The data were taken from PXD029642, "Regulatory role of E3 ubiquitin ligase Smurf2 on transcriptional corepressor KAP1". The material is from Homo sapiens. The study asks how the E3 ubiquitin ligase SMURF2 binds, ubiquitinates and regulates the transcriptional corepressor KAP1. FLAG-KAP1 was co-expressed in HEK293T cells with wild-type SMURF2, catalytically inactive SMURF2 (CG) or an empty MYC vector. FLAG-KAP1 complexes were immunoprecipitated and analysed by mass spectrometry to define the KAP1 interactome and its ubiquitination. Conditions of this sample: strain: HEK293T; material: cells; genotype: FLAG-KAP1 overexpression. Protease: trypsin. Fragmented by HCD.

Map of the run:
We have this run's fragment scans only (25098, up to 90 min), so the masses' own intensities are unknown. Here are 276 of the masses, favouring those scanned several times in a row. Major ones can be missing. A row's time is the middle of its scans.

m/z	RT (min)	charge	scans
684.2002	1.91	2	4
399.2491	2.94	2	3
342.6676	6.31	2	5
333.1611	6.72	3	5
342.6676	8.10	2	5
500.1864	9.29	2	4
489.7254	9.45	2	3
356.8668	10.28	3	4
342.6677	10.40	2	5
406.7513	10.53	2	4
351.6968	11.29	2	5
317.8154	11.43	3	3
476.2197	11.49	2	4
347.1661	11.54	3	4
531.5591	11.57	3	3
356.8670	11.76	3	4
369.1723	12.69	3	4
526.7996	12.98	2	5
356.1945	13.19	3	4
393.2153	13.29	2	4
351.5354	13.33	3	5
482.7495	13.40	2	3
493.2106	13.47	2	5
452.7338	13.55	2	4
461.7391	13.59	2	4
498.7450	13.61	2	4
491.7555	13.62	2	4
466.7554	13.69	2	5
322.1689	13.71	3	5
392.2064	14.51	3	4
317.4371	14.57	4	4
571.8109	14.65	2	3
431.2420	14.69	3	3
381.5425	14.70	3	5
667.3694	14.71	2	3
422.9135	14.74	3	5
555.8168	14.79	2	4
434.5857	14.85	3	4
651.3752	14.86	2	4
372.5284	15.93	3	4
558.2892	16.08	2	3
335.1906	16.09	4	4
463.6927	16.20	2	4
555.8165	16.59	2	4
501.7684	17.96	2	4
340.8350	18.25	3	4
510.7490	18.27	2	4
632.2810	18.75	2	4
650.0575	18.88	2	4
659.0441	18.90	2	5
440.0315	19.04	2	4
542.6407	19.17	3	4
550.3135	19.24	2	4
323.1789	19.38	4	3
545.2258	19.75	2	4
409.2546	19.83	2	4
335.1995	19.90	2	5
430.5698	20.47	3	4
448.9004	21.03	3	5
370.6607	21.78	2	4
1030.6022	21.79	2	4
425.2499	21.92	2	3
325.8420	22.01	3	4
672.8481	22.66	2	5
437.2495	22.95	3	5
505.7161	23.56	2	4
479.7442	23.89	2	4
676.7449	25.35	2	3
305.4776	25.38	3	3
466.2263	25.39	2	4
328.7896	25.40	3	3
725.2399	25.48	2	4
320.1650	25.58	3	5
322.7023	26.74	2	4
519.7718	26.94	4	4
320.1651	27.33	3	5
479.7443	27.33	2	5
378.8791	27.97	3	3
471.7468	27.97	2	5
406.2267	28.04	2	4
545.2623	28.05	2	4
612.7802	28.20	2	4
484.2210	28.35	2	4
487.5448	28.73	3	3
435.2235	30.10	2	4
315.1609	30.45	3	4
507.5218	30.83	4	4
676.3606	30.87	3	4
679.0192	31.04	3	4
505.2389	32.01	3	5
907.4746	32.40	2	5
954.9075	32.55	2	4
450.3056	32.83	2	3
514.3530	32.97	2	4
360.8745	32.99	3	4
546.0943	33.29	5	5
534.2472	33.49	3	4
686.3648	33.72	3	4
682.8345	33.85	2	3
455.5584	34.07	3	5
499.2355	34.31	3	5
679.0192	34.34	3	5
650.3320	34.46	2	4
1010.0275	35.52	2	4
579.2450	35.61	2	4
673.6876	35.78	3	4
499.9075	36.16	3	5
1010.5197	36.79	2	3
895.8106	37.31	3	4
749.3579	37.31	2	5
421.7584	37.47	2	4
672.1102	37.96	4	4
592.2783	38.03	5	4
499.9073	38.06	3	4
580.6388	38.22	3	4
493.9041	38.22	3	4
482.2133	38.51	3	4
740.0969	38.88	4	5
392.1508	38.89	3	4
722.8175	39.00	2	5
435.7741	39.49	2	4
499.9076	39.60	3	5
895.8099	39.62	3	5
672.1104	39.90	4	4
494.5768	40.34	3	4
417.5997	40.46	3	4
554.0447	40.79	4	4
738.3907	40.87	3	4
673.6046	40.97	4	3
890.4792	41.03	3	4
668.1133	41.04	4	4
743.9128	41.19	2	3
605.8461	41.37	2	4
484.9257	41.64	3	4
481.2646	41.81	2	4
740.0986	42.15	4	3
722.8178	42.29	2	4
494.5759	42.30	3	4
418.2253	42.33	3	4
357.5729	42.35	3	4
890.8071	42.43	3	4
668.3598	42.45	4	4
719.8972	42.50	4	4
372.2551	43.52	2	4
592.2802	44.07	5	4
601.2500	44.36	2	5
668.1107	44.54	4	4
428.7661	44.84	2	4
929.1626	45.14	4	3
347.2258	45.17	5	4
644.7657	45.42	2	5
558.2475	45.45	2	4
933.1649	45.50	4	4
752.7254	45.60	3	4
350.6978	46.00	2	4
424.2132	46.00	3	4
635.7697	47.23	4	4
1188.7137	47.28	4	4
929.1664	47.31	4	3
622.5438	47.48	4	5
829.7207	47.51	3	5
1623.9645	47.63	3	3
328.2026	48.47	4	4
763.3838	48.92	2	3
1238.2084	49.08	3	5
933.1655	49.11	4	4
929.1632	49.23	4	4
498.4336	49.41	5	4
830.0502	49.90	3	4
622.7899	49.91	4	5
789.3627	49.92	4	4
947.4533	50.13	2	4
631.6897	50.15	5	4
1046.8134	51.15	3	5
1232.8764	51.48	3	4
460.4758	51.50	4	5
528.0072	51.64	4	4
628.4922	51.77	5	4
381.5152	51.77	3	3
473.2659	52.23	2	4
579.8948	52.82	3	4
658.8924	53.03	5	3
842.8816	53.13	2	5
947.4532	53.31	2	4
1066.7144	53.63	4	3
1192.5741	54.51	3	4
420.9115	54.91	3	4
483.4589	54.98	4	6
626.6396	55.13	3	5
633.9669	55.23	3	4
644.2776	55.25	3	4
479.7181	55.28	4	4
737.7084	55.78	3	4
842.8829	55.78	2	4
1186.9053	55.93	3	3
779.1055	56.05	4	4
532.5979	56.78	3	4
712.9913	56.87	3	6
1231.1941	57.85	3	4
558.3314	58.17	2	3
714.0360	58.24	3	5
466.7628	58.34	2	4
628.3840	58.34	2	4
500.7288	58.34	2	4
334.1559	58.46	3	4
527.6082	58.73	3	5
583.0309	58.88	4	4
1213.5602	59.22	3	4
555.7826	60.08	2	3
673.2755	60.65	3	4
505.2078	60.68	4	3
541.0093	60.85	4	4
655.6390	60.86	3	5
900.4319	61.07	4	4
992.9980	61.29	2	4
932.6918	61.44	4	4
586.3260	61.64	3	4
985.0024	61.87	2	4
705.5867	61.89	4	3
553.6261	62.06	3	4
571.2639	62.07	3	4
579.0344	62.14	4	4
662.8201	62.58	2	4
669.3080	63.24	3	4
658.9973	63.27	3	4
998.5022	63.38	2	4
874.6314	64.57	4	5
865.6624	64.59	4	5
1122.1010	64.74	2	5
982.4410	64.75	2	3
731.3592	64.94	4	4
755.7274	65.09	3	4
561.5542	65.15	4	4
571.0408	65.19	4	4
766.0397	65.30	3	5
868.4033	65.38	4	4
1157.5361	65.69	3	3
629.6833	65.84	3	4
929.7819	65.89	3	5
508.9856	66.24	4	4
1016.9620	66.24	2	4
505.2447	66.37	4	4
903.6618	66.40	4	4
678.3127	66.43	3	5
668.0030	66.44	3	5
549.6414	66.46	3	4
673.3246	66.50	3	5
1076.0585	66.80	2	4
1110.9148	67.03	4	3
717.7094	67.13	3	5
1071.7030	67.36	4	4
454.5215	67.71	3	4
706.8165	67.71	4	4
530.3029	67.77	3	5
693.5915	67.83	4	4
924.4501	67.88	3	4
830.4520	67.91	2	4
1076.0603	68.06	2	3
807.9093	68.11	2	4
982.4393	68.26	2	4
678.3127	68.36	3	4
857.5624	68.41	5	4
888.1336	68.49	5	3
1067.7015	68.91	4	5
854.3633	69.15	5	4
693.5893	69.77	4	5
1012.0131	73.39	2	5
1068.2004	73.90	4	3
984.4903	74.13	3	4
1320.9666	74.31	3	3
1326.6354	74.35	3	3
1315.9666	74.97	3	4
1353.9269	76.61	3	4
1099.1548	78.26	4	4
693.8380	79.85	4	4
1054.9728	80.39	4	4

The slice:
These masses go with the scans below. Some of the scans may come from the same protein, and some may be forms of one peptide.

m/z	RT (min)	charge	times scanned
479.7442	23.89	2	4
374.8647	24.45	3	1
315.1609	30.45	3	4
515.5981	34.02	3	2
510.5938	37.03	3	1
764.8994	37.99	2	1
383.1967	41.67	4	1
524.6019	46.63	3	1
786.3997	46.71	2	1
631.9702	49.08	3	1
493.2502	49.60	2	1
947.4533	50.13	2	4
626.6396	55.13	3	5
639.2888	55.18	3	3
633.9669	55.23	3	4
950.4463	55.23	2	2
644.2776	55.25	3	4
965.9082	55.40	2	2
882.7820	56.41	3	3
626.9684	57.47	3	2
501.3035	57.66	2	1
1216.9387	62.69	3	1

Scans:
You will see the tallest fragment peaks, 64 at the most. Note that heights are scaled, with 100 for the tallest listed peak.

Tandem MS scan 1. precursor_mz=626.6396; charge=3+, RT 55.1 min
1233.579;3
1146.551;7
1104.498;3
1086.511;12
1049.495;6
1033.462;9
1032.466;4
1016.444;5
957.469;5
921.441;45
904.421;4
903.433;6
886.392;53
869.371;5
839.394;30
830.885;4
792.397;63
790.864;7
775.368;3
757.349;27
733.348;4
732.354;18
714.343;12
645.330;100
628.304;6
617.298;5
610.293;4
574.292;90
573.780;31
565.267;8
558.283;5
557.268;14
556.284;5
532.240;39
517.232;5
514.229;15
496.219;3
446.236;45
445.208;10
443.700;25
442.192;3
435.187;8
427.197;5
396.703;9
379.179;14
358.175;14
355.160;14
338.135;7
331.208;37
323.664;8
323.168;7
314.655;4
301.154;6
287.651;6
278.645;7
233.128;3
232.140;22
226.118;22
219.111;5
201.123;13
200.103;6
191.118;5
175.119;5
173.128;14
Possible sequences:
1. LSPPYSSPQEFAQDVGR (prob. 99%)
From: Transcription intermediary factor 1-beta (TRIM28, Q13263)
Identified fragments:
- a2, 173.128
- y1, 175.119
- int FA-CO, 191.118
- int AQ, 200.103
- b2, 201.123
- int FA, 219.111
- int PQ, 226.118
- y2, 232.140
- y5-H2O^2, 278.645
- y5^2, 287.651
- y6-NH3^2, 314.655
- y6^2, 323.168
- y3, 331.208
- int YSS, 338.135
- int PQE, 355.160
- int PPY, 358.175
- y7^2, 396.703
- int PYSS, 435.187
- int SPQE, 442.192
- int SPPY, 445.208
- y4, 446.236
- int PPYSS, 532.240
- y5-H2O, 556.284
- y5-NH3, 557.268
- y10-NH3^2, 565.267
- y10^2, 573.780
- y5, 574.292
- y11^2, 617.298
- y6-NH3, 628.304
- b6, 645.330
- b7-H2O, 714.343
- b7, 732.354
- y7-NH3, 775.368
- y14^2, 790.864
- y7, 792.397
- y15-NH3^2, 830.885
- y15^2, 839.394
- y8-H2O, 903.433
- y8-NH3, 904.421
- y8, 921.441
- b9, 957.469
- y9-NH3, 1032.466
- y9, 1049.495
- b10, 1086.511
- y10, 1146.551
- b11, 1233.579

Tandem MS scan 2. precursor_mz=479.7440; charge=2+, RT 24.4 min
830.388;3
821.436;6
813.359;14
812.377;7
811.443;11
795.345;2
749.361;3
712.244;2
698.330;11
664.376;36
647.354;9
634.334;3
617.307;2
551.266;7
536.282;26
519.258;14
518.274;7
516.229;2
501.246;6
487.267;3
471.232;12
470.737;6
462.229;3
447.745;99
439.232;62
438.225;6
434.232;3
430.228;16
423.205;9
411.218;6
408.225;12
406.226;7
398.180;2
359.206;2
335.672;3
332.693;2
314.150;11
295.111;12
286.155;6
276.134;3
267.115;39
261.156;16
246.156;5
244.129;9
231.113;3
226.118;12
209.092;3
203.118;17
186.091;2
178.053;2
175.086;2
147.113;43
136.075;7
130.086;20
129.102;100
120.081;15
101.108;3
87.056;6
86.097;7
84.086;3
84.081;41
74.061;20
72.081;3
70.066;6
Possible sequences:
1. M[Oxidation]FKQFNK (prob. 99%)
From: Transcription intermediary factor 1-beta (TRIM28, Q13263)
Identified fragments:
- imm K-NH3, 84.081
- imm N, 87.056
- imm K, 101.108
- imm F, 120.081
- y1-H2O, 129.102
- y1-NH3, 130.086
- y1, 147.113
- b2-CH4SO, 231.113
- y2-NH3, 244.129
- y2, 261.156
- a2, 267.115
- b4^2, 276.134
- b2, 295.111
- y5^2, 332.693
- b3-CH4SO, 359.206
- b6-NH3^2, 398.180
- y6^2, 406.226
- y3, 408.225
- b3, 423.205
- precursor-CH4SO^2, 447.745
- precursor-H2O^2, 470.737
- precursor-NH3^2, 471.232
- b4-CH4SO, 487.267
- y4-H2O, 518.274
- y4-NH3, 519.258
- y4, 536.282
- b4, 551.266
- b5-CH4SO, 634.334
- y5-NH3, 647.354
- y5, 664.376
- b5, 698.330
- b6-NH3, 795.345
- y6, 811.443
- b6, 812.377

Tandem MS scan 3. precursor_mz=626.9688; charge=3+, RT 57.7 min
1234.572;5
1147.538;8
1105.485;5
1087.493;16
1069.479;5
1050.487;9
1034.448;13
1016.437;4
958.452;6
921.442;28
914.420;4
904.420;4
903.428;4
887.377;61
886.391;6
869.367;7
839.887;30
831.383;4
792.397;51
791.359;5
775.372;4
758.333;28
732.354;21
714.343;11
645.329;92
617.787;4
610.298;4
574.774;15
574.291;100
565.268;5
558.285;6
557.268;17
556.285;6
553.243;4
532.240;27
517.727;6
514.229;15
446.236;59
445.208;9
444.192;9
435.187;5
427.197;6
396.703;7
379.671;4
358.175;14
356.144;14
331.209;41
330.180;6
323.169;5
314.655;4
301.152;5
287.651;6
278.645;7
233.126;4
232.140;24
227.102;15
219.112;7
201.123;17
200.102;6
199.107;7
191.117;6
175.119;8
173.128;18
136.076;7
Compared with scan 1, this peptide measures about 0.99 Da heavier. Recurring here: scan 1's y3, y4, y5, y5^2, y6^2, y7, y7^2 and y8. Shifted by that mass: that scan's b9 to 958.452, b10 to 1087.493, b11 to 1234.572, y9 to 1050.487, y10 to 1147.538.
Possible sequences:
1. LSPPYSSPQ[Deamidated]EFAQDVGR (prob. 99%)
From: Transcription intermediary factor 1-beta (TRIM28, Q13263)
Identified fragments:
- imm Y, 136.076
- a2, 173.128
- y1, 175.119
- int FA-CO, 191.117
- int PQ[Deamidated]-CO, 199.107
- int AQ, 200.102
- b2, 201.123
- int FA, 219.112
- int PQ[Deamidated], 227.102
- y2, 232.140
- y5-H2O^2, 278.645
- y5^2, 287.651
- y6-NH3^2, 314.655
- y6^2, 323.169
- y3, 331.209
- int PQ[Deamidated]E, 356.144
- int PPY, 358.175
- y7^2, 396.703
- int PYSS, 435.187
- int SPPY, 445.208
- y4, 446.236
- int PPYSS, 532.240
- y5-H2O, 556.285
- y5-NH3, 557.268
- y10-H2O^2, 565.268
- y5, 574.291
- y11^2, 617.787
- b6, 645.329
- b7-H2O, 714.343
- b7, 732.354
- y7-NH3, 775.372
- y14^2, 791.359
- y7, 792.397
- y15^2, 839.887
- y8-H2O, 903.428
- y8-NH3, 904.420
- y8, 921.442
- b9, 958.452
- y9, 1050.487
- b10-H2O, 1069.479
- b10, 1087.493
- y10, 1147.538
- b11, 1234.572

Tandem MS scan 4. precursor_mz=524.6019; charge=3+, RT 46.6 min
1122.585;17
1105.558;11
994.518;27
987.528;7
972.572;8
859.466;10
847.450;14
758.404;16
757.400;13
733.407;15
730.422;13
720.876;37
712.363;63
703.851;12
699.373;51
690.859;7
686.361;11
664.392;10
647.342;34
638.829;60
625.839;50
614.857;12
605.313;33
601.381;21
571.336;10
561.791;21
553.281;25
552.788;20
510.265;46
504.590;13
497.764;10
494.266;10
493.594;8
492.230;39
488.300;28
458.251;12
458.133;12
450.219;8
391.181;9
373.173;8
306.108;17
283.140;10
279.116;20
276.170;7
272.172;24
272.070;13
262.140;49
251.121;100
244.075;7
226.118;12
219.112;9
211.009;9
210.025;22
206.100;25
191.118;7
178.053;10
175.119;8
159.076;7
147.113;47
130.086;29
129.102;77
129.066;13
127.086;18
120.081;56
Possible sequences:
1. MFK[Carbamyl]QFNKLTEDK (prob. 90%)
From: Transcription intermediary factor 1-beta (TRIM28, Q13263)
Identified fragments:
- imm F, 120.081
- y1-H2O, 129.102
- y1-NH3, 130.086
- y1, 147.113
- a2, 251.121
- y2, 262.140
- b2, 279.116
- y3-H2O, 373.173
- y3, 391.181
- b3, 450.219
- y4, 492.230
- y8^2, 497.764
- y9-H2O^2, 552.788
- y9-NH3^2, 553.281
- y9^2, 561.791
- y5, 605.313
- y10-NH3^2, 638.829
- y10^2, 647.342
- y11-NH3^2, 712.363
- y11^2, 720.876
- y6, 733.407
- y7, 847.450
- y8, 994.518
- y9-NH3, 1105.558
- y9, 1122.585

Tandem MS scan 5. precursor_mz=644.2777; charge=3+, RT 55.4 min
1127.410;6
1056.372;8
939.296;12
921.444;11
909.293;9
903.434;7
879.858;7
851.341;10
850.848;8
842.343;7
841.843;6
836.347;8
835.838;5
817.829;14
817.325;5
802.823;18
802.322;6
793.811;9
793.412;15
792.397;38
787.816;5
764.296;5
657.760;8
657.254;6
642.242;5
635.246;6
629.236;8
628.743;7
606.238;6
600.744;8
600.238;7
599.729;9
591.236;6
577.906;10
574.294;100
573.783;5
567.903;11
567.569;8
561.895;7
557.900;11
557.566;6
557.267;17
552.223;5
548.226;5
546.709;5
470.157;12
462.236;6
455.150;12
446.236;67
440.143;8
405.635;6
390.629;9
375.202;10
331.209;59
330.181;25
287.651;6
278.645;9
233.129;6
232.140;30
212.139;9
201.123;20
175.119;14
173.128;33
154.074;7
Compared with scan 1, this peptide measures about 52.91 Da heavier. Recurring here: that scan's b2, y1, y2, y3, y4, y5, y5^2 and y7. Moved by the same mass, divided by the ion's charge: that scan's y10^2 to 600.238, y14^2 to 817.325.
Possible sequences:
1. LSPPYSSPQEFAQDVGR and an iron(III) ion in place of three protons (+52.911 Da), position not fixed by the fragments (prob. 90%)
From: Transcription intermediary factor 1-beta (TRIM28, Q13263)
Identified fragments:
- a2, 173.128
- y1, 175.119
- b2, 201.123
- y2, 232.140
- y5-H2O^2, 278.645
- y5^2, 287.651
- y3, 331.209
- y4, 446.236
- y5-NH3, 557.267
- y5, 574.294
- y10-H2O^2, 591.236
- y10^2, 600.238
- y10^2+i, 600.744
- y7, 792.397
- y14^2, 817.325

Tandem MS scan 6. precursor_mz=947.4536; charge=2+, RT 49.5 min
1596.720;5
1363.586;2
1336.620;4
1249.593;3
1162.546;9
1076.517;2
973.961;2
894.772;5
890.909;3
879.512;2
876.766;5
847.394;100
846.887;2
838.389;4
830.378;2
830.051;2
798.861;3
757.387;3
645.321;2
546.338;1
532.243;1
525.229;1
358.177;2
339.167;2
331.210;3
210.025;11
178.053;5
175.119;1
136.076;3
Relative to scan 1, this peptide measures about 16.00 Da heavier. The peaks in common include scan 1's b6, y1 and y3. Moved by the same mass, divided by the ion's charge: that scan's b11 to 1249.593, y10 to 1162.546, y14^2 to 798.861, y15^2 to 847.394.
Possible sequences:
1. LSPPYSSP[Oxidation]QEFAQDVGR (prob. 65%)
From: Transcription intermediary factor 1-beta (TRIM28, Q13263), if the peptide is right
Identified fragments:
- imm Y, 136.076
- y1, 175.119
- y3, 331.210
- int PPY, 358.177
- int PPYSS, 532.243
- b6, 645.321
- y14^2, 798.861
- y15-H2O^2, 838.389
- y15^2, 847.394
- y16^2, 890.909
- y10, 1162.546
- b11, 1249.593
- y12, 1336.620
- y14, 1596.720

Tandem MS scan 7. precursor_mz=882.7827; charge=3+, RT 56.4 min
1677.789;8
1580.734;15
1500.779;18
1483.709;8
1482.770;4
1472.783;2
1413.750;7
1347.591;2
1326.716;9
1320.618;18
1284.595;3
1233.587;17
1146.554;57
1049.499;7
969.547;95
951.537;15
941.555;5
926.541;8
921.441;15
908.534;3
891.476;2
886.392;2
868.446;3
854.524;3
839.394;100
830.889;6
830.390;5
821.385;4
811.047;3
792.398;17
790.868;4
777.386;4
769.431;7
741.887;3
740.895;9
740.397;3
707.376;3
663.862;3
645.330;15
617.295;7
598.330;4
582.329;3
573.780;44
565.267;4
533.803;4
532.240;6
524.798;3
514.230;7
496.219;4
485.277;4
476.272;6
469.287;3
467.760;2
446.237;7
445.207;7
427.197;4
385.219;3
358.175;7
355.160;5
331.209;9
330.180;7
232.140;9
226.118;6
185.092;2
Against scan 1, this peptide measures about 768.43 Da heavier. Shared peaks include that scan's y7, y8, y9, y10, y10^2, y11^2, y14^2 and y15^2. Moved by the same mass: scan 1's b2 to 969.547 (b8 here), b6 to 1413.750 (b12 here), b7 to 1500.779 (b13 here).
Possible sequences:
1. ARLQEK[Carbamyl]LSPPYSSPQEFAQDVGR (prob. 90%)
From: Transcription intermediary factor 1-beta (TRIM28, Q13263)
Identified fragments:
- int SP, 185.092
- int PQ, 226.118
- y2, 232.140
- y3, 331.209
- int PQE, 355.160
- int PPY, 358.175
- b6^2, 385.219
- int SPPY, 445.207
- y4, 446.237
- b4, 469.287
- b8-H2O^2, 476.272
- b8^2, 485.277
- b9-H2O^2, 524.798
- int PPYSS, 532.240
- b9^2, 533.803
- y10-NH3^2, 565.267
- y10^2, 573.780
- b10^2, 582.329
- b5, 598.330
- y11^2, 617.295
- y6, 645.330
- b11^2, 663.862
- b12^2, 707.376
- b13-H2O^2, 741.887
- b6, 769.431
- y14^2, 790.868
- y7, 792.398
- y15-H2O^2, 830.390
- y15-NH3^2, 830.889
- y15^2, 839.394
- y8, 921.441
- a8, 941.555
- b8-H2O, 951.537
- b8, 969.547
- y9, 1049.499
- y10, 1146.554
- y11, 1233.587
- y12, 1320.618
- b11, 1326.716
- b12, 1413.750
- a13, 1472.783
- b13-H2O, 1482.770
- b13, 1500.779
- y14, 1580.734
- y15, 1677.789

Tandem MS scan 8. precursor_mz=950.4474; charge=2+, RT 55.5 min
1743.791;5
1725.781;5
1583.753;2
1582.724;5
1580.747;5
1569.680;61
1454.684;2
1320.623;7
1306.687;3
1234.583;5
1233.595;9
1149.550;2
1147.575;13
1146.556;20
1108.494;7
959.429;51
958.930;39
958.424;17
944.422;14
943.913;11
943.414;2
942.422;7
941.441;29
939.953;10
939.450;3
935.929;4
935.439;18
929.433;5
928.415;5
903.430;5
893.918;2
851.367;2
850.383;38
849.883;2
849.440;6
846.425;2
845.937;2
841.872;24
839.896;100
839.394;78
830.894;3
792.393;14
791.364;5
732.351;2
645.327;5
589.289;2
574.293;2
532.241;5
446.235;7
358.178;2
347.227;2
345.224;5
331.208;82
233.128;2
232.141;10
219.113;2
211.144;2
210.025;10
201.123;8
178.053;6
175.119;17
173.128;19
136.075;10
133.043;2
Possible sequences: no confident match

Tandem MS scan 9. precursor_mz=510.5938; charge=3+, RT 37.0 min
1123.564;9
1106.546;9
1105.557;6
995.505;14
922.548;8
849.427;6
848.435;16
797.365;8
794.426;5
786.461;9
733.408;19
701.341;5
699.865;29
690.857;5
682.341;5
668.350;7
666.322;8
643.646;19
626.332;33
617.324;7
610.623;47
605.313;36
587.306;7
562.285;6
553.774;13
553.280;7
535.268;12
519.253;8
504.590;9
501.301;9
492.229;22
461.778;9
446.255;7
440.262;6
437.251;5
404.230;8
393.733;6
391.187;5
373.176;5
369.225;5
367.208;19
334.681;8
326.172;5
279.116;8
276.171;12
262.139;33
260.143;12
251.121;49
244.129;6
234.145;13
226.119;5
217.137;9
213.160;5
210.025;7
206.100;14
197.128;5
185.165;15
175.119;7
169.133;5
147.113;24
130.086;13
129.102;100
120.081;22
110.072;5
Relative to scan 4, the neutral mass is about 42.02 Da lighter. Recurring here: that scan's b2, y1, y2, y4, y5 and y6. Moved by the same mass, divided by the ion's charge: that scan's y10^2 to 626.332, y11^2 to 699.865.
Possible sequences:
1. MFKQFN[Deamidated]KLTEDK (prob. 99%)
From: Transcription intermediary factor 1-beta (TRIM28, Q13263)
Identified fragments:
- imm F, 120.081
- y1-H2O, 129.102
- y1-NH3, 130.086
- y1, 147.113
- y2-H2O, 244.129
- a2, 251.121
- y2, 262.139
- int FK, 276.171
- b2, 279.116
- y6^2, 367.208
- y3-H2O, 373.176
- int FKQ, 404.230
- y4, 492.229
- precursor-H2O^3, 504.590
- int KQFN[Deamidated], 519.253
- b4, 535.268
- y9-H2O^2, 553.280
- y9-NH3^2, 553.774
- y9^2, 562.285
- y5-H2O, 587.306
- y5, 605.313
- y10-H2O^2, 617.324
- y10^2, 626.332
- b5, 682.341
- y11-H2O^2, 690.857
- y11^2, 699.865
- y6, 733.408
- b6, 797.365
- y7, 848.435
- y8, 995.505
- y9-H2O, 1105.557
- y9-NH3, 1106.546
- y9, 1123.564

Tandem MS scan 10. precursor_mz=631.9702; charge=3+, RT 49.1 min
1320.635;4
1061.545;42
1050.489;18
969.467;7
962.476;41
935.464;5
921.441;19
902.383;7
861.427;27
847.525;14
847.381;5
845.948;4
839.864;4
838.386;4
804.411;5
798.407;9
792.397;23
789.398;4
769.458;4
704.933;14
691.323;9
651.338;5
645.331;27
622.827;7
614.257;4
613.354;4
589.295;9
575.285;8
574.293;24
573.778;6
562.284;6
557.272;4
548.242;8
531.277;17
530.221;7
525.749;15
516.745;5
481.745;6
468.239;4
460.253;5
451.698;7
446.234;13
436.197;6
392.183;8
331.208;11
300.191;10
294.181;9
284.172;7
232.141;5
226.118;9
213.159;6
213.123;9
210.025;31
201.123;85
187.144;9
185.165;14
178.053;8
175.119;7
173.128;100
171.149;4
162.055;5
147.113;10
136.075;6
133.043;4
Possible sequences:
1. LSP[Oxidation]PYSSPQEFAQDVGR (prob. 35%)
2. LSPP[Oxidation]YSSPQEFAQDVGR (prob. 35%)
These differ only in where the modification sits.
From: Transcription intermediary factor 1-beta (TRIM28, Q13263), if the peptide is right
Identified fragments (top candidate):
- imm Y, 136.075
- a2, 173.128
- y1, 175.119
- b2, 201.123
- int PQ, 226.118
- y2, 232.141
- y3, 331.208
- y4, 446.234
- y9-NH3^2, 516.745
- y5-NH3, 557.272
- y10^2, 573.778
- b5, 574.293
- y6, 645.331
- y7, 792.397
- y15-H2O^2, 838.386
- y8, 921.441

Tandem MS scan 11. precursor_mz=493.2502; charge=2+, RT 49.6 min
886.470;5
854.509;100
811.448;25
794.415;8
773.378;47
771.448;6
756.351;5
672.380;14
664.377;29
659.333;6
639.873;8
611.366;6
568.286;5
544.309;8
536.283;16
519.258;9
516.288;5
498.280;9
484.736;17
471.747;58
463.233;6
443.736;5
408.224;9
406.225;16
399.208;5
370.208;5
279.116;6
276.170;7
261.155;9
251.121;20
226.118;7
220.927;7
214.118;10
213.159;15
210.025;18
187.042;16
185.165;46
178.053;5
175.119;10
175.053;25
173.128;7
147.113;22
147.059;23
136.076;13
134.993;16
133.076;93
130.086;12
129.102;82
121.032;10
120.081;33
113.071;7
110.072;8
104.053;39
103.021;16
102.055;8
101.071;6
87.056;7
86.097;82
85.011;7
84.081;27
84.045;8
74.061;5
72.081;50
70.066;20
Relative to scan 4, this peptide measures about 586.30 Da lighter. Recurring here: that scan's y1. Moved by the same mass: scan 4's y7 to 261.155 (y2 here), y8 to 408.224 (y3 here), y9 to 536.283 (y4 here).
Possible sequences:
1. [Carbamyl]-MFKQFNK (prob. 90%)
From: Transcription intermediary factor 1-beta (TRIM28, Q13263)
Identified fragments:
- imm Q-NH3, 84.045
- imm K-NH3, 84.081
- imm N, 87.056
- imm Q, 101.071
- imm M, 104.053
- imm F, 120.081
- y1-H2O, 129.102
- y1-NH3, 130.086
- a1, 147.059
- y1, 147.113
- b1, 175.053
- y2, 261.155
- y6^2, 406.225
- y3, 408.224
- precursor-NH3^2, 484.736
- y4-NH3, 519.258
- y4, 536.283
- y5, 664.377
- y6-NH3, 794.415
- y6, 811.448

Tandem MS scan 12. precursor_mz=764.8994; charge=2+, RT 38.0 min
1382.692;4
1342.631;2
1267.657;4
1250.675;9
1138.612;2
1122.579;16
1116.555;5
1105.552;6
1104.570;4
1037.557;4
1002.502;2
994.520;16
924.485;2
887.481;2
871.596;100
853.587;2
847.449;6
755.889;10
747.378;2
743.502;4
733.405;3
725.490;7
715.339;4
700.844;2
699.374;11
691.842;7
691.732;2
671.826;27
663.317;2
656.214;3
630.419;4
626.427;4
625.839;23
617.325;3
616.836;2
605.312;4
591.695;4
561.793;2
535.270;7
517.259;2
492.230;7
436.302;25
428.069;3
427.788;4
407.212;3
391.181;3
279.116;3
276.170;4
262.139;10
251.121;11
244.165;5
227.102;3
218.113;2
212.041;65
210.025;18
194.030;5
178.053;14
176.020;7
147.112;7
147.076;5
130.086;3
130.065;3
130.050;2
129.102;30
Compared with scan 9, this peptide measures about 0.98 Da lighter. Shared peaks include that scan's b2, b4, y1, y2, y4, y5 and y6. Shifted by that mass, divided by the ion's charge: that scan's y7 to 847.449, y8 to 994.520, y9 to 1122.579, y9^2 to 561.793, y10^2 to 625.839.
Possible sequences:
1. MFKQFNKLTEDK (prob. 90%)
From: Transcription intermediary factor 1-beta (TRIM28, Q13263)
Identified fragments:
- y1-H2O, 129.102
- y1-NH3, 130.086
- y1, 147.112
- a2, 251.121
- y2, 262.139
- b2, 279.116
- y3, 391.181
- b3, 407.212
- y4, 492.230
- b4-H2O, 517.259
- b4, 535.270
- y9^2, 561.793
- y5, 605.312
- y10-H2O^2, 616.836
- y10-NH3^2, 617.325
- y10^2, 625.839
- b11^2, 691.842
- y11^2, 699.374
- y6, 733.405
- precursor-H2O^2, 755.889
- y7, 847.449
- b7, 924.485
- y8, 994.520
- b8, 1037.557
- y9-H2O, 1104.570
- y9-NH3, 1105.552
- y9, 1122.579
- b9, 1138.612
- y10, 1250.675
- b10, 1267.657
- b11, 1382.692

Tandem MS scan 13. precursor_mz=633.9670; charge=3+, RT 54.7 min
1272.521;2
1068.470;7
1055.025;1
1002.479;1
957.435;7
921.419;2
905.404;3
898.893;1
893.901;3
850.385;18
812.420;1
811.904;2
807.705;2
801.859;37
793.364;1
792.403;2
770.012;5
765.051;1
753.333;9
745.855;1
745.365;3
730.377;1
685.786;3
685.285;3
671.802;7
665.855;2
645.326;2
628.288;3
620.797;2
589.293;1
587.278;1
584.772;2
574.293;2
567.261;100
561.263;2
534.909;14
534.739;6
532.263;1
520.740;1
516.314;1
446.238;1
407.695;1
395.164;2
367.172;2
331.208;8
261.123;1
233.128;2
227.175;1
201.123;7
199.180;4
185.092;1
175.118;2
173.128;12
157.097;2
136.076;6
Relative to scan 1, the neutral mass is about 21.98 Da heavier. Recurring here: that scan's b2, b6, y1, y3, y4, y5 and y7. Shifted by that mass, divided by the ion's charge: scan 1's y10^2 to 584.772, y11^2 to 628.288, y14^2 to 801.859, y15^2 to 850.385.
Possible sequences:
1. LSPPYSSPQEFAQDVGR plus a sodium ion in place of a proton (+21.982 Da), site not determined (prob. 90%)
From: Transcription intermediary factor 1-beta (TRIM28, Q13263)
Identified fragments:
- imm Y, 136.076
- a2, 173.128
- y1, 175.118
- b2, 201.123
- y3, 331.208
- y4, 446.238
- y14^3, 534.909
- y15^3, 567.261
- y5, 574.293
- y10^2, 584.772
- y11^2, 628.288
- b6, 645.326
- y12^2, 671.802
- y13^2, 753.333
- y7, 792.403
- y14^2, 801.859
- y15^2, 850.385
- y16^2, 893.901

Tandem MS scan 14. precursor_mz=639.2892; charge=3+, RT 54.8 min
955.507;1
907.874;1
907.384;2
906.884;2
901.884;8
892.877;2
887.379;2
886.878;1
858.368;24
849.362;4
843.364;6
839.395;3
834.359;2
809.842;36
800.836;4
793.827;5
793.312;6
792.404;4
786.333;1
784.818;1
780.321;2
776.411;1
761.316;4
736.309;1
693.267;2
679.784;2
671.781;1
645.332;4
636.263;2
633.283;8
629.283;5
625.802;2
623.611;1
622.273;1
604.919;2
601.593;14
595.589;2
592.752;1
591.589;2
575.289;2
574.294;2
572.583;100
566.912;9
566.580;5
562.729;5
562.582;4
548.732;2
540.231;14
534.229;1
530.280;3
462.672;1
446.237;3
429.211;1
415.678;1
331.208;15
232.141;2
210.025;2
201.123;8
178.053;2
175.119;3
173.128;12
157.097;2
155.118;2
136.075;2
Against scan 1, this peptide measures about 37.95 Da heavier. Shared peaks include that scan's b2, y1, y2, y3, y4, y5 and y7. Moved by the same mass, divided by the ion's charge: that scan's y10^2 to 592.752, y11^2 to 636.263, y14^2 to 809.842, y15^2 to 858.368.
Possible sequences:
1. LSPPYSSPQEFAQDVGR with a calcium ion in place of two protons (+37.947 Da); the site is not settled (prob. 90%)
From: Transcription intermediary factor 1-beta (TRIM28, Q13263)
Identified fragments:
- imm Y, 136.075
- int VG, 157.097
- a2, 173.128
- y1, 175.119
- b2, 201.123
- y2, 232.141
- y3, 331.208
- y4-NH3, 429.211
- y4, 446.237
- y14^3, 540.231
- y15^3, 572.583
- y5, 574.294
- y10^2, 592.752
- y16^3, 601.593
- precursor-H2O^3, 633.283
- y11^2, 636.263
- y12^2, 679.784
- y13^2, 761.316
- y7, 792.404
- y14-H2O^2, 800.836
- y14^2, 809.842
- y15-H2O^2, 849.362
- y15^2, 858.368
- y16-H2O^2, 892.877
- y16^2, 901.884

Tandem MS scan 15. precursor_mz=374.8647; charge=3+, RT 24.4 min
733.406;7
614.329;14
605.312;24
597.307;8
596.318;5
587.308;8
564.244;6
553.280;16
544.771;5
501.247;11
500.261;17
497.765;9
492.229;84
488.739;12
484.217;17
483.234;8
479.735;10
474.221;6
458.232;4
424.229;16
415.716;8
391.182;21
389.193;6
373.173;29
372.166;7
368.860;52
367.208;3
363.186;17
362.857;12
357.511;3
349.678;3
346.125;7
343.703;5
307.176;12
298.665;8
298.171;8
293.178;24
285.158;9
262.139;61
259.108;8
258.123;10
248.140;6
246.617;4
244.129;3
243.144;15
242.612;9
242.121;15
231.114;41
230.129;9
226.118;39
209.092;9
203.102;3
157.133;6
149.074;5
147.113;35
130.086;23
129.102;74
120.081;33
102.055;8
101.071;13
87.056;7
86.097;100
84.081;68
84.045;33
Against scan 12, this peptide measures about 406.21 Da lighter. Shared peaks include scan 12's y1, y2, y3, y4, y5 and y6. Shifted by that mass, divided by the ion's charge: scan 12's b11^2 to 488.739 (b8^2 here).
Possible sequences:
1. QFNKLTEDK (prob. 99%)
From: Transcription intermediary factor 1-beta (TRIM28, Q13263)
Identified fragments:
- imm E-H2O, 84.045
- imm K-NH3, 84.081
- imm L/I, 86.097
- imm N, 87.056
- a1, 101.071
- imm E, 102.055
- imm F, 120.081
- y1-H2O, 129.102
- y1-NH3, 130.086
- y1, 147.113
- int NK, 243.144
- y2-H2O, 244.129
- y4^2, 246.617
- a2, 248.140
- b2-H2O, 258.123
- b2-NH3, 259.108
- y2, 262.139
- b5-H2O^2, 307.176
- int TED, 346.125
- y6^2, 367.208
- precursor-H2O^3, 368.860
- b3-H2O, 372.166
- y3-H2O, 373.173
- y3, 391.182
- y7-NH3^2, 415.716
- y7^2, 424.229
- y4-H2O, 474.221
- b8-H2O^2, 479.735
- b8^2, 488.739
- y4, 492.229
- y8^2, 497.765
- b4-H2O, 500.261
- b4-NH3, 501.247
- y5-H2O, 587.308
- y5, 605.312
- b5-NH3, 614.329
- y6, 733.406

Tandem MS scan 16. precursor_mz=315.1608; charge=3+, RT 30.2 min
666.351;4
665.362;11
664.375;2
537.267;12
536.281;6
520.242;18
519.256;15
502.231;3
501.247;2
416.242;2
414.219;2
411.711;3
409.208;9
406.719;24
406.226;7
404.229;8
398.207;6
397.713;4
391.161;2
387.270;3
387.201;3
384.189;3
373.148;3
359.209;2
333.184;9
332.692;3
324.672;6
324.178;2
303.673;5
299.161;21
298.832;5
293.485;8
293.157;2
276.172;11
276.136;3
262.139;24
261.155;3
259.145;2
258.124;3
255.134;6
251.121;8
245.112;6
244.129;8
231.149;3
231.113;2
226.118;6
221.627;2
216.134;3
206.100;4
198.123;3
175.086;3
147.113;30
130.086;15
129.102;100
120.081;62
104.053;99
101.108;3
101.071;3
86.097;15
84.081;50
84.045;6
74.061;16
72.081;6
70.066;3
Against scan 9, the neutral mass is about 586.30 Da lighter. Recurring here: that scan's y1. Moved by the same mass, divided by the ion's charge: that scan's y6^2 to 74.061 (y1^2 here), y7 to 262.139 (y2 here), y8 to 409.208 (y3 here), y9 to 537.267 (y4 here), y10^2 to 333.184 (y5^2 here).
Possible sequences:
1. MFKQFN[Deamidated]K (prob. 99%)
From: Transcription intermediary factor 1-beta (TRIM28, Q13263)
Identified fragments:
- y1^2, 74.061
- imm Q-NH3, 84.045
- imm K-NH3, 84.081
- imm Q, 101.071
- imm K, 101.108
- imm M, 104.053
- imm F, 120.081
- y1-H2O, 129.102
- y1-NH3, 130.086
- y1, 147.113
- y2-H2O, 244.129
- y2-NH3, 245.112
- a2, 251.121
- y2, 262.139
- int QF, 276.136
- int FK, 276.172
- y5-NH3^2, 324.672
- y5^2, 333.184
- int QFN[Deamidated], 391.161
- y6-NH3^2, 398.207
- int FKQ, 404.229
- y6^2, 406.719
- y3, 409.208
- y4-H2O, 519.256
- y4-NH3, 520.242
- y4, 537.267
- y5, 665.362

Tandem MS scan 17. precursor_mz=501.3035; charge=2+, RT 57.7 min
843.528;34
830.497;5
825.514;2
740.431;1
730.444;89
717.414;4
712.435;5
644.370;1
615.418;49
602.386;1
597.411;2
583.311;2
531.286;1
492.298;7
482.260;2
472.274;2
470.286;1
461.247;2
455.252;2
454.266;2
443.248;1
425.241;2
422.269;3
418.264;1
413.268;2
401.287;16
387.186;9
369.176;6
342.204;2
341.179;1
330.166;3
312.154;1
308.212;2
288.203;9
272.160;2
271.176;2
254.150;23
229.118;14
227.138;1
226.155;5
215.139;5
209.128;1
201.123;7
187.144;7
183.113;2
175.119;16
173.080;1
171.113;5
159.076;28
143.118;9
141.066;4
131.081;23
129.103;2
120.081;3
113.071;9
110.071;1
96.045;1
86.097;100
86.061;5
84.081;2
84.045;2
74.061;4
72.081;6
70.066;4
Possible sequences:
1. GTLDLTLIR (prob. 99%)
From: Transcription intermediary factor 1-beta (TRIM28, Q13263)
Identified fragments:
- imm T, 74.061
- imm L/I, 86.097
- a2, 131.081
- b2-H2O, 141.066
- b2, 159.076
- y1, 175.119
- int TL-CO, 187.144
- int LD-CO, 201.123
- int TL, 215.139
- int LD, 229.118
- b3-H2O, 254.150
- y2-NH3, 271.176
- b3, 272.160
- y2, 288.203
- y5^2, 308.212
- int TLD-H2O, 312.154
- int TLD, 330.166
- int LDL, 342.204
- b4-H2O, 369.176
- b4, 387.186
- y3, 401.287
- y7^2, 422.269
- int TLDL, 443.248
- b5-H2O, 482.260
- precursor-H2O^2, 492.298
- b6-H2O, 583.311
- y5-H2O, 597.411
- y5, 615.418
- y6-H2O, 712.435
- y6, 730.444
- y7-H2O, 825.514
- y7, 843.528

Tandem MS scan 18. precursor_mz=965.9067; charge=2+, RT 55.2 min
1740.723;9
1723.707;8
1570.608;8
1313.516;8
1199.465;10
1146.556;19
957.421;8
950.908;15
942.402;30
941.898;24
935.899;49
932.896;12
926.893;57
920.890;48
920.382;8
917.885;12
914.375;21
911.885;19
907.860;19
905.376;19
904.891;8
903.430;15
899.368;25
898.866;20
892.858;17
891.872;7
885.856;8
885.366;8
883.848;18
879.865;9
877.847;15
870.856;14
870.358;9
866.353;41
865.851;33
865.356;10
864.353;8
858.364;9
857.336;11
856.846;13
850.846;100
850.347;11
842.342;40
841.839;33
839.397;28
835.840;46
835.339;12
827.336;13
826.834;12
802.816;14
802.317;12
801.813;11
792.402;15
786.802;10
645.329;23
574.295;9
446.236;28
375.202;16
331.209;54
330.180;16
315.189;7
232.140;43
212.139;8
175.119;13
Same neutral mass as scan 5, at another charge and at about the same time. The peaks in common include scan 5's y1, y2, y3, y4, y5 and y7.
Possible sequences:
1. LSPPYSSPQEFAQDVGR plus an iron(III) ion in place of three protons (+52.911 Da), site not determined (prob. 90%)
From: Transcription intermediary factor 1-beta (TRIM28, Q13263)
Identified fragments:
- y1, 175.119
- y2, 232.140
- y3, 331.209
- y4, 446.236
- y5, 574.295
- b6, 645.329
- y7, 792.402
- y15-H2O^2, 856.846
- y15-NH3^2, 857.336
- y15^2, 865.851
- y15^2+i, 866.353
- y10, 1199.465

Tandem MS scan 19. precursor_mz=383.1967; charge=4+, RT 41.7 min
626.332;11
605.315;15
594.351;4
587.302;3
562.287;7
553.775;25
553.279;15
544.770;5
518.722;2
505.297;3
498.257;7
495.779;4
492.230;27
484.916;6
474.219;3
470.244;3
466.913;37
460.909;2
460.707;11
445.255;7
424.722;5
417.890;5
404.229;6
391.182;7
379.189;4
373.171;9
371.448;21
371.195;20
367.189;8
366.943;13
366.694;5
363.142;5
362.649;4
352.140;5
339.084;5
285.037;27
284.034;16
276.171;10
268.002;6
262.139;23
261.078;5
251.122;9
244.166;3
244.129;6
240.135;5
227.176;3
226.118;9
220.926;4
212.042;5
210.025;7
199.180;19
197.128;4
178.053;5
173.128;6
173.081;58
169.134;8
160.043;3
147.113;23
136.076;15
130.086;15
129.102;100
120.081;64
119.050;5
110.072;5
The same neutral mass as scan 9, in a different charge state, but 5 min later. The peaks in common include scan 9's y1, y2, y4, y5, y9^2 and y10^2.
Possible sequences:
1. MFKQFN[Deamidated]KLTEDK (prob. 98%)
From: Transcription intermediary factor 1-beta (TRIM28, Q13263)
Identified fragments:
- imm F, 120.081
- y1-H2O, 129.102
- y1-NH3, 130.086
- y1, 147.113
- y2-H2O, 244.129
- a2, 251.122
- y2, 262.139
- y3-H2O, 373.171
- y3, 391.182
- int FKQ, 404.229
- y10^3, 417.890
- y7^2, 424.722
- y11^3, 466.913
- y4-H2O, 474.219
- y4, 492.230
- y8^2, 498.257
- y9-H2O^2, 553.279
- y9-NH3^2, 553.775
- y9^2, 562.287
- y5-H2O, 587.302
- y5, 605.315
- y10^2, 626.332

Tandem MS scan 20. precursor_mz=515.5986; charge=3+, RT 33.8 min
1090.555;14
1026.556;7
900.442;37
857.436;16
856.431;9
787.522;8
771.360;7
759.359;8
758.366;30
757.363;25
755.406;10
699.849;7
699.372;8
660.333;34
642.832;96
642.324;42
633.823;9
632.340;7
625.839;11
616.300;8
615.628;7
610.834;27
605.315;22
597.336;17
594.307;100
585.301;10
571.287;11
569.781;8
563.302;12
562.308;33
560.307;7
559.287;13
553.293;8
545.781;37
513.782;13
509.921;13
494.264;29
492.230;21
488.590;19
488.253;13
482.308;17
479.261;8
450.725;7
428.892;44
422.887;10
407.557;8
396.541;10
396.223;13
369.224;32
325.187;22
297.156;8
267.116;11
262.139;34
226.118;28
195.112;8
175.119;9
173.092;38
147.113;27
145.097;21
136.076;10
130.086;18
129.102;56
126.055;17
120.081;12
Against scan 12, this peptide measures about 15.99 Da heavier. Recurring here: that scan's y1, y2, y4, y5, y10^2 and y11^2.
Possible sequences:
1. M[Oxidation]FKQFNKLTEDK (prob. 99%)
From: Transcription intermediary factor 1-beta (TRIM28, Q13263)
Identified fragments:
- imm F, 120.081
- y1-H2O, 129.102
- y1-NH3, 130.086
- y1, 147.113
- y2, 262.139
- a2, 267.116
- y4, 492.230
- precursor-CH4SO^3, 494.264
- precursor-NH3^3, 509.921
- y5, 605.315
- y10^2, 625.839
- b10^2, 642.324
- y11^2, 699.372
Looks chimeric with: APQVYTIPPPKEQM[Oxidation]AKDK/4 at m/z 515.02, with b3 297.156, b4 396.223, b5 559.287, b6 660.333, y9 1090.555

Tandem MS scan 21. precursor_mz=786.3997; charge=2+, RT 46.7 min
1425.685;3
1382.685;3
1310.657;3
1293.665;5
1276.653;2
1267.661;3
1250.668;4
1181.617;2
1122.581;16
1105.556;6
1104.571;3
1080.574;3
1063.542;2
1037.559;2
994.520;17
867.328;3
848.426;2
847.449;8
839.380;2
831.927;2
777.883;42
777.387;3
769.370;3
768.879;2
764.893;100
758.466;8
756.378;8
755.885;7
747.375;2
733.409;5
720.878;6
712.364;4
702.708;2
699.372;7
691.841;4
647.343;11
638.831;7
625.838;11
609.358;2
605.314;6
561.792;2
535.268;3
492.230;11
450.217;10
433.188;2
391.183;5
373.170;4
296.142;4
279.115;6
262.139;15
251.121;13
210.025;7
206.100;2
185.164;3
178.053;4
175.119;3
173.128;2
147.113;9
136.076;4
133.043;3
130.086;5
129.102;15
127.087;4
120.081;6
The same neutral mass as scan 4, in a different charge state and at about the same time. Shared peaks include that scan's y5, y6, y7, y8, y9, y9^2, y10^2 and y11^2.
Possible sequences:
1. MFK[Carbamyl]QFNKLTEDK (prob. 90%)
From: Transcription intermediary factor 1-beta (TRIM28, Q13263)
Identified fragments:
- imm F, 120.081
- y1-H2O, 129.102
- y1-NH3, 130.086
- y1, 147.113
- a2, 251.121
- y2, 262.139
- b2, 279.115
- y3-H2O, 373.170
- y3, 391.183
- b3-NH3, 433.188
- b3, 450.217
- y4, 492.230
- y9^2, 561.792
- y5, 605.314
- y10-NH3^2, 638.831
- y10^2, 647.343
- y11-NH3^2, 712.364
- y11^2, 720.878
- y6, 733.409
- precursor-H2O^2, 777.387
- precursor-NH3^2, 777.883
- b6, 839.380
- y7, 847.449
- y8, 994.520
- b8-NH3, 1063.542
- b8, 1080.574
- y9-H2O, 1104.571
- y9-NH3, 1105.556
- y9, 1122.581
- b9, 1181.617
- y10-NH3, 1276.653
- b10, 1310.657
- b11, 1425.685

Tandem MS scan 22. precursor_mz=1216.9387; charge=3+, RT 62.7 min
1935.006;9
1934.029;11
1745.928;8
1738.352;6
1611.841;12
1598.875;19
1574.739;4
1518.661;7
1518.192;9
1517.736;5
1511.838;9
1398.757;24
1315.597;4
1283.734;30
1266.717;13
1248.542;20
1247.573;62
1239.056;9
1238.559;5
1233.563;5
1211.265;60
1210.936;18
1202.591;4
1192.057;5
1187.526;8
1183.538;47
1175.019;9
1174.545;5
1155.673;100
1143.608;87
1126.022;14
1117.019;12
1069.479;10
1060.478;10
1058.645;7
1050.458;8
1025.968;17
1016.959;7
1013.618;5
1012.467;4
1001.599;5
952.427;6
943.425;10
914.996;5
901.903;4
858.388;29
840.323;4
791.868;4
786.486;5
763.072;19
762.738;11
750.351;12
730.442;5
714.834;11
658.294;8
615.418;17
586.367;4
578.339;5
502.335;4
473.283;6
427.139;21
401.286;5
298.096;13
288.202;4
Relative to scan 17, the neutral mass is about 2647.20 Da heavier. The peaks in common include that scan's y2, y3, y5 and y6.
Possible sequences:
1. C[Carbamidomethyl]HEPC[Carbamidomethyl]RPLHQLATDSTFSLDQPGGTLDLTLIR (prob. 99%)
From: Transcription intermediary factor 1-beta (TRIM28, Q13263)
Identified fragments:
- y2, 288.202
- b2, 298.096
- y3, 401.286
- b3, 427.139
- y4, 502.335
- y11^2, 578.339
- y5, 615.418
- b10^2, 658.294
- b11^2, 714.834
- y6, 730.442
- b12^2, 750.351
- b13-H2O^2, 791.868
- b6, 840.323
- b14^2, 858.388
- b15^2, 901.903
- y17-H2O^2, 914.996
- b16-H2O^2, 943.425
- b16^2, 952.427
- y9, 1001.599
- b17-H2O^2, 1016.959
- b17^2, 1025.968
- b8, 1050.458
- b18-H2O^2, 1060.478
- b18^2, 1069.479
- b19-H2O^2, 1117.019
- b19^2, 1126.022
- y11, 1155.673
- b20-H2O^2, 1174.545
- b20-NH3^2, 1175.019
- b20^2, 1183.538
- b9, 1187.526
- precursor-H2O^3, 1210.936
- precursor-NH3^3, 1211.265
- b21-H2O^2, 1238.559
- b21-NH3^2, 1239.056
- b21^2, 1247.573
- y12-NH3, 1266.717
- y12, 1283.734
- y13, 1398.757
- y14, 1511.838
- y15, 1598.875
- y29^2, 1611.841
- y16, 1745.928
- y18, 1934.029

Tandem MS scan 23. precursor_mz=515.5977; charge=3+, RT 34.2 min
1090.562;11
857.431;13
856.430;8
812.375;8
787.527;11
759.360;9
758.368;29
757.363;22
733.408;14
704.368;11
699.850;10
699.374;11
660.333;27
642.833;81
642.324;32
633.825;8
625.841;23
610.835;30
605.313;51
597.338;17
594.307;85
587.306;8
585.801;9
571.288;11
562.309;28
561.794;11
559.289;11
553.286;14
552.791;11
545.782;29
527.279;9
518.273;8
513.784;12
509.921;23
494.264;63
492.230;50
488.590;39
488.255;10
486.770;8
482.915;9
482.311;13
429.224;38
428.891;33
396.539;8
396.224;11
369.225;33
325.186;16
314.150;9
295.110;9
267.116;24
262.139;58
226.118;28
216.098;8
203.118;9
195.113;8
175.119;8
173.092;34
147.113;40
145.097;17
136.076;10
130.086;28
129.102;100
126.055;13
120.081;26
The same precursor as scan 20 and at about the same time. Shared peaks include that scan's b10^2, y1, y2, y4, y5, y10^2 and y11^2.
Possible sequences:
1. M[Oxidation]FKQFNKLTEDK (prob. 99%)
From: Transcription intermediary factor 1-beta (TRIM28, Q13263)
Identified fragments:
- imm F, 120.081
- y1-H2O, 129.102
- y1-NH3, 130.086
- y1, 147.113
- y2, 262.139
- a2, 267.116
- b2, 295.110
- y4, 492.230
- precursor-CH4SO^3, 494.264
- precursor-NH3^3, 509.921
- b8-H2O^2, 518.273
- b8^2, 527.279
- y9-H2O^2, 552.791
- y9^2, 561.794
- y5-H2O, 587.306
- y5, 605.313
- y10^2, 625.841
- b10^2, 642.324
- y11^2, 699.374
- y6, 733.408
- b6, 812.375

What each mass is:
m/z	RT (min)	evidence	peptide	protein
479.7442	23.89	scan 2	M[Oxidation]FKQFNK	TRIM28
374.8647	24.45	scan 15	QFNKLTEDK	TRIM28
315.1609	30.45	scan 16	MFKQFN[Deamidated]K	TRIM28
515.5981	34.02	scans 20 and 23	M[Oxidation]FKQFNKLTEDK	TRIM28
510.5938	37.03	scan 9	MFKQFN[Deamidated]KLTEDK	TRIM28
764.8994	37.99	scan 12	MFKQFNKLTEDK	TRIM28
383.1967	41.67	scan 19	MFKQFN[Deamidated]KLTEDK	TRIM28
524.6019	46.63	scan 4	MFK[Carbamyl]QFNKLTEDK	TRIM28
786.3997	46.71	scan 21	MFK[Carbamyl]QFNKLTEDK	TRIM28
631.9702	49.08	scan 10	LSP[Oxidation]PYSSPQEFAQDVGR (only a guess)	TRIM28, if the peptide is right
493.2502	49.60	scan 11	[Carbamyl]-MFKQFNK	TRIM28
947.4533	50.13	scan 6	LSPPYSSP[Oxidation]QEFAQDVGR (uncertain)	TRIM28, if the peptide is right
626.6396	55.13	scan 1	LSPPYSSPQEFAQDVGR	TRIM28
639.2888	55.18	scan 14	LSPPYSSPQEFAQDVGR with a calcium ion in place of two protons (+37.947 Da); the site is not settled	TRIM28
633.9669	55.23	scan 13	LSPPYSSPQEFAQDVGR with a sodium ion in place of a proton (+21.982 Da) (unlocalised)	TRIM28
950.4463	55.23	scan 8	unknown	-
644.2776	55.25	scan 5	LSPPYSSPQEFAQDVGR with an iron(III) ion in place of three protons (+52.911 Da); the site is not settled	TRIM28
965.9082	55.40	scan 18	LSPPYSSPQEFAQDVGR and an iron(III) ion in place of three protons (+52.911 Da), position not fixed by the fragments	TRIM28
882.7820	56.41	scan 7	ARLQEK[Carbamyl]LSPPYSSPQEFAQDVGR	TRIM28
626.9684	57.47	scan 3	LSPPYSSPQ[Deamidated]EFAQDVGR	TRIM28
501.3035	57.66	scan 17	GTLDLTLIR	TRIM28
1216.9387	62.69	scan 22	C[Carbamidomethyl]HEPC[Carbamidomethyl]RPLHQLATDSTFSLDQPGGTLDLTLIR	TRIM28

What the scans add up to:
- Scans 1, 2, 3, 4, 5, 7, 9, 11, 12, 13, 14, 15, 16, 17, 18, 19, 20, 21, 22 and 23: 7 peptides of Transcription intermediary factor 1-beta (TRIM28, Q13263). These scans cover residues 713-779 of its 835 residues. Scans 6 and 10 may belong here too.